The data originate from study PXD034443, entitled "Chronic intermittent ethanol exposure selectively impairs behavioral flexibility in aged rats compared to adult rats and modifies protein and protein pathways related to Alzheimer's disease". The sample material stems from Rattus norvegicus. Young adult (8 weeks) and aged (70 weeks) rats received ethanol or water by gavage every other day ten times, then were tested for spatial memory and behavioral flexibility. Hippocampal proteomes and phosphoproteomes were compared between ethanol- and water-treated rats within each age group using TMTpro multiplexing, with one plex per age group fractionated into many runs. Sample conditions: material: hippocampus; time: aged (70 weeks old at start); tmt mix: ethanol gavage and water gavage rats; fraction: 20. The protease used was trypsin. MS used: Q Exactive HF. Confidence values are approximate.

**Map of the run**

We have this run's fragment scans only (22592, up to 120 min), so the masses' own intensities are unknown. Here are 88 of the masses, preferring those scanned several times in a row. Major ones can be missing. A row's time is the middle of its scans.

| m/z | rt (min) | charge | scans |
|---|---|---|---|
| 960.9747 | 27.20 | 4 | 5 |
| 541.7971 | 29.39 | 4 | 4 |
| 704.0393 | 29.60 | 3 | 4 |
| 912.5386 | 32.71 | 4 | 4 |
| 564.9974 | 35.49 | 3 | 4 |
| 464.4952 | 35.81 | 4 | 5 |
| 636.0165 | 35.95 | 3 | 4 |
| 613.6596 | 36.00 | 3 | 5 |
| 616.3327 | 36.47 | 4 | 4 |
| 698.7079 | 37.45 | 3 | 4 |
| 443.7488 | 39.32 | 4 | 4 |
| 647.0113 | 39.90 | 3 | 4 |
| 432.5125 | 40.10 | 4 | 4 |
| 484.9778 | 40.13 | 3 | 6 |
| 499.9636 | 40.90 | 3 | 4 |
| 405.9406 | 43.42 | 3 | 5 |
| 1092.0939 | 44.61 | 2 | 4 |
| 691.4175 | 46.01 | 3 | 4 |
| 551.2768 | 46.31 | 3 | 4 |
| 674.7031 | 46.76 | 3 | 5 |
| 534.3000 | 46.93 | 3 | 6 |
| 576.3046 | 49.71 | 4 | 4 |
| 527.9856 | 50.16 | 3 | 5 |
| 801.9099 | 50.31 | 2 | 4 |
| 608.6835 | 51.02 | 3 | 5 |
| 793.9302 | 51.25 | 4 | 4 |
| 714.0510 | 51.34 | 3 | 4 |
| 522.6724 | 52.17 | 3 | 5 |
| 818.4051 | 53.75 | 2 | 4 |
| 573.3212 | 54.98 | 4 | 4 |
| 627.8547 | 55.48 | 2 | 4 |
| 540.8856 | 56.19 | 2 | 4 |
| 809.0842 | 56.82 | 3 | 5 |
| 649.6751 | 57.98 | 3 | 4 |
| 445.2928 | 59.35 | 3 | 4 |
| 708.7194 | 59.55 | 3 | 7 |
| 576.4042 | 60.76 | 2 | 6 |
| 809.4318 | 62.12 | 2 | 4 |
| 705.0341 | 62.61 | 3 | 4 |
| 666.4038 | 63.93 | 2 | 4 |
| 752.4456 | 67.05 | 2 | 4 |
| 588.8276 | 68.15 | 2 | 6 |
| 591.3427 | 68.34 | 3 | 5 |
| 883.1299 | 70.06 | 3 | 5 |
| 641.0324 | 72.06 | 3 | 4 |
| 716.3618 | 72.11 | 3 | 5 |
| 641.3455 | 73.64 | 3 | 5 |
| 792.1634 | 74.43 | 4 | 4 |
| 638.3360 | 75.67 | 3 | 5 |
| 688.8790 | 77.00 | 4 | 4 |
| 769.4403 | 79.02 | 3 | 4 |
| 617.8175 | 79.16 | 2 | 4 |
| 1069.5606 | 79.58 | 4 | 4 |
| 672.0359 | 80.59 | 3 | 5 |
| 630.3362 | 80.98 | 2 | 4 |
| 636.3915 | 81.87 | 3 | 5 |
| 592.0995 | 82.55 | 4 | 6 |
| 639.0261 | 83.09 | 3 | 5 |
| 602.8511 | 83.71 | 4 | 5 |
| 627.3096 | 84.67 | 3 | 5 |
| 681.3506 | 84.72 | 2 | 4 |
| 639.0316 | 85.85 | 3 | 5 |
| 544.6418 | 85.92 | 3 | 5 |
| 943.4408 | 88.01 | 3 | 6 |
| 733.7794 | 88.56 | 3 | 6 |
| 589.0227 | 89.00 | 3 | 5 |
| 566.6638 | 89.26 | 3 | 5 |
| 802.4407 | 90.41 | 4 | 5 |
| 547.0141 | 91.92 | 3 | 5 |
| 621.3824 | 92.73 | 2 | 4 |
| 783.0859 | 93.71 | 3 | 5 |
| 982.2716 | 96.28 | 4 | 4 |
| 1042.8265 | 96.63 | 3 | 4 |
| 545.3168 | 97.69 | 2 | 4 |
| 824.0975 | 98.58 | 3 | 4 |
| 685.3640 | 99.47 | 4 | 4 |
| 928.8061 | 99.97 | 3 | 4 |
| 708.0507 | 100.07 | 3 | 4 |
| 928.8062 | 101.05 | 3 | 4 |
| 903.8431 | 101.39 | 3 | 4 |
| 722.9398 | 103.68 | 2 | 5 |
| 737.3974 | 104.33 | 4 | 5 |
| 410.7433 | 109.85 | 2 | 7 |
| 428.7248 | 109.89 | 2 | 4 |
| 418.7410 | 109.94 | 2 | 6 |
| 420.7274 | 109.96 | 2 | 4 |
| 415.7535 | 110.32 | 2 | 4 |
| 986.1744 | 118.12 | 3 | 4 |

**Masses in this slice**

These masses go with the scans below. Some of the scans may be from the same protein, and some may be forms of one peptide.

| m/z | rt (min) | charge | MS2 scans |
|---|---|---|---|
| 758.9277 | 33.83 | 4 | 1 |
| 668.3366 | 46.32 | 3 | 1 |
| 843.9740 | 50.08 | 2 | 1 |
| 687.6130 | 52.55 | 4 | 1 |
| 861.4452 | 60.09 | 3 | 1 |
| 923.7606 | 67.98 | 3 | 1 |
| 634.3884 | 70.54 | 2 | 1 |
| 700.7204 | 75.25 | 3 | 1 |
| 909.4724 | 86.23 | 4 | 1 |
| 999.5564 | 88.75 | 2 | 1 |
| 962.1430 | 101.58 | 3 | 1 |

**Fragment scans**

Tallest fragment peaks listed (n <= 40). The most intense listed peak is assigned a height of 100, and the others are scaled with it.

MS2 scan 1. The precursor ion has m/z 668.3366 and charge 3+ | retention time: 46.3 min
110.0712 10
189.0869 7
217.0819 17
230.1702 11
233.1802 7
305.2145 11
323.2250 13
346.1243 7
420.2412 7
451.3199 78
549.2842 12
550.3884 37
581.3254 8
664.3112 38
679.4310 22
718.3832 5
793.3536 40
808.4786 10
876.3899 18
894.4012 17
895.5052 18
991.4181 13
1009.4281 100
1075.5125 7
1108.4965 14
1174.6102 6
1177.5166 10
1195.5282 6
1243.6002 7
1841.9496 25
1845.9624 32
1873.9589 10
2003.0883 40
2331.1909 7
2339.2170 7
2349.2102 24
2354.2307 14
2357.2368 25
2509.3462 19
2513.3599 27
Peptide: [+304.2071]-DEDETDVSEEVK[+304.2071] (0.99)
Protein: Protein phosphatase 1 regulatory subunit (Ppp1r12b, A6ICC9)
Marked peaks: 451.3199 (y1 +K[+304.2071]) | 550.3884 (y2 +V) | 679.4310 (y3 +E) | 808.4786 (y4 +E) | 895.5052 (y5 +S) | 420.2412 (b1 +[+304.2071]-D) | 549.2842 (b2 +E) | 664.3112 (b3 +D) | 793.3536 (b4 +E) | 894.4012 (b5 +T) | 1009.4281 (b6 +D) | 1108.4965 (b7 +V) | 1195.5282 (b8 +S) | 876.3899 (b5-H2O) | 991.4181 (b6-H2O) | 1177.5166 (b8-H2O) | 189.0869 (TD-CO internal) | 217.0819 (TD internal) | 346.1243 (DET internal) | 305.2145 (whole tag)

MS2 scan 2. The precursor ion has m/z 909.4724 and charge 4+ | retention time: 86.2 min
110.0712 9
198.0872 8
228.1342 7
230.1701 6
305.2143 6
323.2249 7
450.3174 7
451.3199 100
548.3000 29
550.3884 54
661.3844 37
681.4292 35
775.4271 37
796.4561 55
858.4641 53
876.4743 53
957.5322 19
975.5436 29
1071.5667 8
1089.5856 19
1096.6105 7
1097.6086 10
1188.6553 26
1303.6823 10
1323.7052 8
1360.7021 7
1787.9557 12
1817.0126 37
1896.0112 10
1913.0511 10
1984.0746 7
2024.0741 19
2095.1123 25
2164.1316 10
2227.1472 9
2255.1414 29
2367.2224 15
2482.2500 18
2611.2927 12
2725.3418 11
Peptide: [+304.2071]-GADINTVNVDGLTALHQAC[+57.0215]IDENLDMVK[+304.2071] (0.99)
Protein: Protein phosphatase 1 regulatory subunit (Ppp1r12b, A6ICC9)
Marked peaks: 451.3199 (y1 +K[+304.2071]) | 550.3884 (y2 +V) | 681.4292 (y3 +M) | 796.4561 (y4 +D) | 548.3000 (b3 +[+304.2071]-GAD) | 661.3844 (b4 +I) | 775.4271 (b5 +N) | 876.4743 (b6 +T) | 975.5436 (b7 +V) | 1089.5856 (b8 +N) | 1188.6553 (b9 +V) | 1303.6823 (b10 +D) | 1360.7021 (b11 +G) | 1896.0112 (b16) | 2024.0741 (b17 +Q) | 2095.1123 (b18 +A) | 2255.1414 (b19 +C[+57.0215]) | 858.4641 (b6-H2O) | 957.5322 (b7-H2O) | 1071.5667 (b8-H2O) | 2227.1472 (a19) | 228.1342 (IN internal) | 110.0712 (imm. H) | 305.2143 (whole tag)

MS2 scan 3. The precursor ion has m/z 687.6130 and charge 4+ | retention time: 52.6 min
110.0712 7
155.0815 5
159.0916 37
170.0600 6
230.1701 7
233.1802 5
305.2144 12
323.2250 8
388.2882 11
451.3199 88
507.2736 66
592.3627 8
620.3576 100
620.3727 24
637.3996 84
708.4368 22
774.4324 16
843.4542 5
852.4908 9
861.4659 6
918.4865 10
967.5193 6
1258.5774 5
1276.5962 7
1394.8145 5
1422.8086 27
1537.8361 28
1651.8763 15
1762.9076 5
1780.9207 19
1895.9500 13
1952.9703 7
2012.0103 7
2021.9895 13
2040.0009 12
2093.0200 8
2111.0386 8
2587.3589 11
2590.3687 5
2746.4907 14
Peptide: [+304.2071]-SDLPGSEK[+304.2071]DNEDGSAWK[+304.2071] (0.99)
Protein: Na(+)/H(+) exchange regulatory cofactor NHE-RF (Nherf2, A0A8I5ZPM4)
Marked peaks: 451.3199 (y1 +K[+304.2071]) | 637.3996 (y2 +W) | 708.4368 (y3 +A) | 852.4908 (y5 +GS) | 967.5193 (y6 +D) | 507.2736 (b2 +[+304.2071]-SD) | 620.3576 (b3 +L) | 774.4324 (b5 +PG) | 861.4659 (b6 +S) | 1422.8086 (b8 +EK[+304.2071]) | 1537.8361 (b9 +D) | 1651.8763 (b10 +N) | 1780.9207 (b11 +E) | 1895.9500 (b12 +D) | 1952.9703 (b13 +G) | 2040.0009 (b14 +S) | 2111.0386 (b15 +A) | 620.3727 (y2-NH3) | 843.4542 (b6-H2O) | 1762.9076 (b11-H2O) | 2021.9895 (b14-H2O) | 2093.0200 (b15-H2O) | 592.3627 (a3) | 1394.8145 (a8) | 2012.0103 (a14) | 155.0815 (PG internal) | 918.4865 (PGSEK[+304.2071]D internal) | 159.0916 (imm. W) | 305.2144 (whole tag)

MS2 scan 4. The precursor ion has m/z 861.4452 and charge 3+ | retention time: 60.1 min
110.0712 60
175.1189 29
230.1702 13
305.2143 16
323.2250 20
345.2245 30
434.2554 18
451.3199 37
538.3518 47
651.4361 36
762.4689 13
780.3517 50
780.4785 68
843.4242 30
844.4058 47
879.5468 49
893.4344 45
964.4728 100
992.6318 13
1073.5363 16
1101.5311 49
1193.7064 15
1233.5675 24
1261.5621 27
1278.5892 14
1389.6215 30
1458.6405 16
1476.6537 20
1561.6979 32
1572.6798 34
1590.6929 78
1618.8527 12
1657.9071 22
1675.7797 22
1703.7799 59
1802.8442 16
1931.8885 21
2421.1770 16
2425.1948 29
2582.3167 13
Peptide: [+304.2071]-C[+57.0215]AEDLAHC[+57.0215]QSNLVELSK[+304.2071] (0.99)
Protein: Oxysterol-binding protein (Osbpl6, A6HMH4)
Marked peaks: 451.3199 (y1 +K[+304.2071]) | 538.3518 (y2 +S) | 651.4361 (y3 +L) | 780.4785 (y4 +E) | 879.5468 (y5 +V) | 992.6318 (y6 +L) | 1193.7064 (y8 +SN) | 1618.8527 (y11 +HC[+57.0215]Q) | 780.3517 (b4) | 893.4344 (b5 +L) | 964.4728 (b6 +A) | 1101.5311 (b7 +H) | 1261.5621 (b8 +C[+57.0215]) | 1389.6215 (b9 +Q) | 1476.6537 (b10 +S) | 1590.6929 (b11 +N) | 1703.7799 (b12 +L) | 1802.8442 (b13 +V) | 1931.8885 (b14 +E) | 762.4689 (y4-H2O) | 1458.6405 (b10-H2O) | 1572.6798 (b11-H2O) | 1073.5363 (a7) | 1233.5675 (a8) | 1675.7797 (a12) | 2582.3167 (prec) | 110.0712 (imm. H) | 305.2143 (whole tag)

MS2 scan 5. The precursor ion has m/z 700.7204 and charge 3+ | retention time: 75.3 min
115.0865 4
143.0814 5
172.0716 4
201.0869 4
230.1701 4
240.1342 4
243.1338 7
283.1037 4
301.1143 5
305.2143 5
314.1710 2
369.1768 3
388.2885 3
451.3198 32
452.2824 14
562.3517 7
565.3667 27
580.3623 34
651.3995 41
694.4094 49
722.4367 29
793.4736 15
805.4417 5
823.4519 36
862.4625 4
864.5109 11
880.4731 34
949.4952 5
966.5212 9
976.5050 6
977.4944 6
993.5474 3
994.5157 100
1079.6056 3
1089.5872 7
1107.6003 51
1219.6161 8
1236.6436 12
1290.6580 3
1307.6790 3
Peptide: [+304.2071]-FLEEGNLEAAAAEK[+304.2071] (0.99)
Protein: Oxysterol-binding protein (Osbpl6, A6HMH4)
Marked peaks: 451.3198 (y1 +K[+304.2071]) | 580.3623 (y2 +E) | 651.3995 (y3 +A) | 722.4367 (y4 +A) | 793.4736 (y5 +A) | 864.5109 (y6 +A) | 993.5474 (y7 +E) | 452.2824 (b1 +[+304.2071]-F) | 565.3667 (b2 +L) | 694.4094 (b3 +E) | 823.4519 (b4 +E) | 880.4731 (b5 +G) | 994.5157 (b6 +N) | 1107.6003 (b7 +L) | 1236.6436 (b8 +E) | 1307.6790 (b9 +A) | 562.3517 (y2-H2O) | 805.4417 (b4-H2O) | 862.4625 (b5-H2O) | 976.5050 (b6-H2O) | 977.4944 (b6-NH3) | 1089.5872 (b7-H2O) | 1219.6161 (b8-NH3) | 1290.6580 (b9-NH3) | 966.5212 (a6) | 1079.6056 (a7) | 115.0865 (AA-CO internal) | 143.0814 (AA internal) | 172.0716 (GN internal) | 201.0869 (EA internal) | 243.1338 (LE internal) | 283.1037 (EGN-H2O internal) | 301.1143 (EGN internal) | 314.1710 (LEA internal) | 305.2143 (whole tag)

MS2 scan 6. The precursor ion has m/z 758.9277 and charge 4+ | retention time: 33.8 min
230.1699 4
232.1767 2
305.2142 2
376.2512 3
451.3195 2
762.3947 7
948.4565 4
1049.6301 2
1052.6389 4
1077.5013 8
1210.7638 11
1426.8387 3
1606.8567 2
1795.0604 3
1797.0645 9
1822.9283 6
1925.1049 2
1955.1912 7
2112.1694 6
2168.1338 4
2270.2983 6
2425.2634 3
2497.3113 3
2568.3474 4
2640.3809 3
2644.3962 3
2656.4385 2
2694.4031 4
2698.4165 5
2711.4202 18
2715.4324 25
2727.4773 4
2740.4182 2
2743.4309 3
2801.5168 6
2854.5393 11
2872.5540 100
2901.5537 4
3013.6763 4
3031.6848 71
Peptide: [+304.2071]-AAAEDGEEPK[+304.2071]SEPETK[+304.2071]K[+304.2071] (0.90)
Protein: DNA repair nuclease/redox regulator APEX1 (Apex1, P43138)
Marked peaks: 451.3195 (y1 +K[+304.2071]) | 1210.7638 (y5) | 1426.8387 (y7 +SE) | 376.2512 (b1 +[+304.2071]-A) | 762.3947 (b5) | 948.4565 (b7 +GE) | 1077.5013 (b8 +E) | 1606.8567 (b10 +PK[+304.2071]) | 1822.9283 (b12 +SE) | 305.2142 (whole tag)

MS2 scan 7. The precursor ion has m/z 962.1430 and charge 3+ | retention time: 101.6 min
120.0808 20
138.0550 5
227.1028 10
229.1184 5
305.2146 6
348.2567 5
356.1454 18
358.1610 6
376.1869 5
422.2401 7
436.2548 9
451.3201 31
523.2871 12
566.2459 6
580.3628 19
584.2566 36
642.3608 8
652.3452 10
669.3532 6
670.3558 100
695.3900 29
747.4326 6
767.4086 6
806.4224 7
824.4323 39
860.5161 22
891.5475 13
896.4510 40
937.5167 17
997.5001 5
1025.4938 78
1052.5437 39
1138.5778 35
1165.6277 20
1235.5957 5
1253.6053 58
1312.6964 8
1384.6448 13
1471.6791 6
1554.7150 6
Peptide: [+304.2071]-MSFPEELDMSTFIDIEDEK[+304.2071] (0.99)
Protein: Ubiquitin carboxyl-terminal hydrolase 47 (Usp47, A0A8I6A571)
Marked peaks: 451.3201 (y1 +K[+304.2071]) | 580.3628 (y2 +E) | 695.3900 (y3 +D) | 824.4323 (y4 +E) | 937.5167 (y5 +I) | 1052.5437 (y6 +D) | 1165.6277 (y7 +I) | 1312.6964 (y8 +F) | 436.2548 (b1 +[+304.2071]-M) | 523.2871 (b2 +S) | 670.3558 (b3 +F) | 767.4086 (b4 +P) | 896.4510 (b5 +E) | 1025.4938 (b6 +E) | 1138.5778 (b7 +L) | 1253.6053 (b8 +D) | 1384.6448 (b9 +M) | 1471.6791 (b10 +S) | 806.4224 (y4-H2O) | 652.3452 (b3-H2O) | 1235.5957 (b8-H2O) | 1554.7150 (b11-H2O) | 642.3608 (a3) | 997.5001 (a6) | 227.1028 (PE internal) | 229.1184 (LD internal) | 356.1454 (PEE internal) | 358.1610 (ELD internal) | 376.1869 (FID internal) | 584.2566 (PEELD internal) | 120.0808 (imm. F) | 305.2146 (whole tag)

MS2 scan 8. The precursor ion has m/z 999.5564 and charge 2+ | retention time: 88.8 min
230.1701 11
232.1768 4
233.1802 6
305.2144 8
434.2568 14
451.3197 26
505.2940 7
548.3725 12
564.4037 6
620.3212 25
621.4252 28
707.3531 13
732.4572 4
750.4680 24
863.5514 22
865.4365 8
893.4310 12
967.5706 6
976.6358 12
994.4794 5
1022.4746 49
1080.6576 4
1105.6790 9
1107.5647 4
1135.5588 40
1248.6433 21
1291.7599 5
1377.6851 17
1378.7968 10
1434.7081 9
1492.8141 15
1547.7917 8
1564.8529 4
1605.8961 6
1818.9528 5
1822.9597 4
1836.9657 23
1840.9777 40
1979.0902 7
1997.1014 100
Peptide: [+304.2071]-EADSWEIIEGLK[+304.2071] (0.99)
Protein: Oxysterol-binding protein (Osbpl6, A6HMH4)
Marked peaks: 451.3197 (y1 +K[+304.2071]) | 564.4037 (y2 +L) | 621.4252 (y3 +G) | 750.4680 (y4 +E) | 863.5514 (y5 +I) | 976.6358 (y6 +I) | 1105.6790 (y7 +E) | 1291.7599 (y8 +W) | 1378.7968 (y9 +S) | 1564.8529 (y11 +AD) | 434.2568 (b1 +[+304.2071]-E) | 505.2940 (b2 +A) | 620.3212 (b3 +D) | 707.3531 (b4 +S) | 893.4310 (b5 +W) | 1022.4746 (b6 +E) | 1135.5588 (b7 +I) | 1248.6433 (b8 +I) | 1377.6851 (b9 +E) | 1434.7081 (b10 +G) | 1547.7917 (b11 +L) | 732.4572 (y4-H2O) | 865.4365 (a5) | 994.4794 (a6) | 1107.5647 (a7) | 305.2144 (whole tag)

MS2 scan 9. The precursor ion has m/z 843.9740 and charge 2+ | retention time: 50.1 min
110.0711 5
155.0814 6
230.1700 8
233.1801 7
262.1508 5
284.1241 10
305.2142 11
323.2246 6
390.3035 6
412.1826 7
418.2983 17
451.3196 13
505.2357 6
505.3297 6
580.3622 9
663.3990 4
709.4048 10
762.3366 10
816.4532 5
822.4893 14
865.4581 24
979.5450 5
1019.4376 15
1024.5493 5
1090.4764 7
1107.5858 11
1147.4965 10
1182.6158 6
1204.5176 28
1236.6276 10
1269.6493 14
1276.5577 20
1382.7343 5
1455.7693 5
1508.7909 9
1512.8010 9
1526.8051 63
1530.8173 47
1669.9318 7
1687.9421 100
Peptide: [+304.2071]-LSGTSDIEEK[+304.2071] (0.99)
Protein: Protein phosphatase 1 regulatory subunit (Ppp1r12b, A6ICC9)
Marked peaks: 451.3196 (y1 +K[+304.2071]) | 580.3622 (y2 +E) | 709.4048 (y3 +E) | 822.4893 (y4 +I) | 1024.5493 (y6 +SD) | 1182.6158 (y8 +GT) | 1269.6493 (y9 +S) | 418.2983 (b1 +[+304.2071]-L) | 505.3297 (b2 +S) | 663.3990 (b4 +GT) | 865.4581 (b6 +SD) | 1107.5858 (b8 +IE) | 1236.6276 (b9 +E) | 390.3035 (a1) | 305.2142 (whole tag)

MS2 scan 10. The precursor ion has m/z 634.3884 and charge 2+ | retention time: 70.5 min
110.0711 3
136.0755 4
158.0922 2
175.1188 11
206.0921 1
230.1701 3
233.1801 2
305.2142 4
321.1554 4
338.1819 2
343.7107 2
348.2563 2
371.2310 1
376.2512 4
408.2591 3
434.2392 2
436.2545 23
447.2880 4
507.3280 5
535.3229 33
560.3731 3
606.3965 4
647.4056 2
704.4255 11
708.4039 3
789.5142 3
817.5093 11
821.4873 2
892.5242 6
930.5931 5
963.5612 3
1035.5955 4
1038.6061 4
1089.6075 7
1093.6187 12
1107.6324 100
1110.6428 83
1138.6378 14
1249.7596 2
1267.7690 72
Peptide: [+304.2071]-AALSGLLYR (0.99)
Protein: Trifunctional enzyme subunit beta, mitochondrial (Hadhb, Q60587)
Marked peaks: 175.1188 (y1 +R) | 338.1819 (y2 +Y) | 708.4039 (y6) | 821.4873 (y7 +L) | 892.5242 (y8 +A) | 376.2512 (b1 +[+304.2071]-A) | 447.2880 (b2 +A) | 560.3731 (b3 +L) | 647.4056 (b4 +S) | 704.4255 (b5 +G) | 817.5093 (b6 +L) | 930.5931 (b7 +L) | 158.0922 (y1-NH3) | 321.1554 (y2-NH3) | 434.2392 (y3-NH3) | 348.2563 (a1) | 789.5142 (a6) | 1267.7690 (prec) | 136.0755 (imm. Y) | 305.2142 (whole tag)

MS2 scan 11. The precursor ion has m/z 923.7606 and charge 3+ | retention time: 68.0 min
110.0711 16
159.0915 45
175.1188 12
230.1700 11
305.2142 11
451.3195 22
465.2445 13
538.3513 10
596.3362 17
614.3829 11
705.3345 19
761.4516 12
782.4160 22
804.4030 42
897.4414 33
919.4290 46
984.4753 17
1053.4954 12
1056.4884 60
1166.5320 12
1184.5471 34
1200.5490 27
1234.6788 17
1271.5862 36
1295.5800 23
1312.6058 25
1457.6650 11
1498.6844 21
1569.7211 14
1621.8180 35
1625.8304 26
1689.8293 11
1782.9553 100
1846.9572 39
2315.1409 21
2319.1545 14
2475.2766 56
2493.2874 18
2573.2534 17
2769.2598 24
Peptide: [+304.2071]-SFGWDSSEAWQQHDVQELC[+57.0215]R (0.99)
Protein: Ubiquitin carboxyl-terminal hydrolase 47 (Usp47, A0A8I6A571)
Marked peaks: 175.1188 (y1 +R) | 705.3345 (y5) | 804.4030 (y6 +V) | 919.4290 (y7 +D) | 1056.4884 (y8 +H) | 1184.5471 (y9 +Q) | 1312.6058 (y10 +Q) | 1498.6844 (y11 +W) | 1569.7211 (y12 +A) | 596.3362 (b3 +[+304.2071]-SFG) | 782.4160 (b4 +W) | 897.4414 (b5 +D) | 984.4753 (b6 +S) | 1200.5490 (b8 +SE) | 1271.5862 (b9 +A) | 1457.6650 (b10 +W) | 1166.5320 (y9-H2O) | 1295.5800 (y10-NH3) | 1053.4954 (b7-H2O) | 2769.2598 (prec) | 110.0711 (imm. H) | 159.0915 (imm. W) | 305.2142 (whole tag)

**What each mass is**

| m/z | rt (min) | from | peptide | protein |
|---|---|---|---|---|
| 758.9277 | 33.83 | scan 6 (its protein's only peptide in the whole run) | [+304.2071]-AAAEDGEEPK[+304.2071]SEPETK[+304.2071]K[+304.2071] | Apex1 (rests on one peptide) |
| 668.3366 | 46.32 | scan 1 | [+304.2071]-DEDETDVSEEVK[+304.2071] | Ppp1r12b |
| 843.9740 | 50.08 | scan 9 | [+304.2071]-LSGTSDIEEK[+304.2071] | Ppp1r12b |
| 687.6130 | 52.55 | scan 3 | [+304.2071]-SDLPGSEK[+304.2071]DNEDGSAWK[+304.2071] | Nherf2 |
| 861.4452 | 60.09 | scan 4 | [+304.2071]-C[+57.0215]AEDLAHC[+57.0215]QSNLVELSK[+304.2071] | Osbpl6 |
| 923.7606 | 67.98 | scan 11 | [+304.2071]-SFGWDSSEAWQQHDVQELC[+57.0215]R | Usp47 |
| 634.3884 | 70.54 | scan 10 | [+304.2071]-AALSGLLYR | Hadhb |
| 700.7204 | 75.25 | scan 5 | [+304.2071]-FLEEGNLEAAAAEK[+304.2071] | Osbpl6 |
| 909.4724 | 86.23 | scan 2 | [+304.2071]-GADINTVNVDGLTALHQAC[+57.0215]IDENLDMVK[+304.2071] | Ppp1r12b |
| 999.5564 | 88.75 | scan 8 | [+304.2071]-EADSWEIIEGLK[+304.2071] | Osbpl6 |
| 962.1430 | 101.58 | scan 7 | [+304.2071]-MSFPEELDMSTFIDIEDEK[+304.2071] | Usp47 |

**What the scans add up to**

- Scans 1, 2 and 9: 3 peptides of Protein phosphatase 1 regulatory subunit (Ppp1r12b, A6ICC9). These scans cover residues 81-108, 501-510 and 811-822 of its 993 residues.
- Scans 4, 5 and 8: 3 peptides of Oxysterol-binding protein (Osbpl6, A6HMH4). These scans cover residues 66-77, 261-277 and 859-872 of its 984 residues.
- Scans 7 and 11: 2 peptides of Ubiquitin carboxyl-terminal hydrolase 47 (Usp47, A0A8I6A571). These scans cover residues 259-278 and 409-427 of its 1395 residues.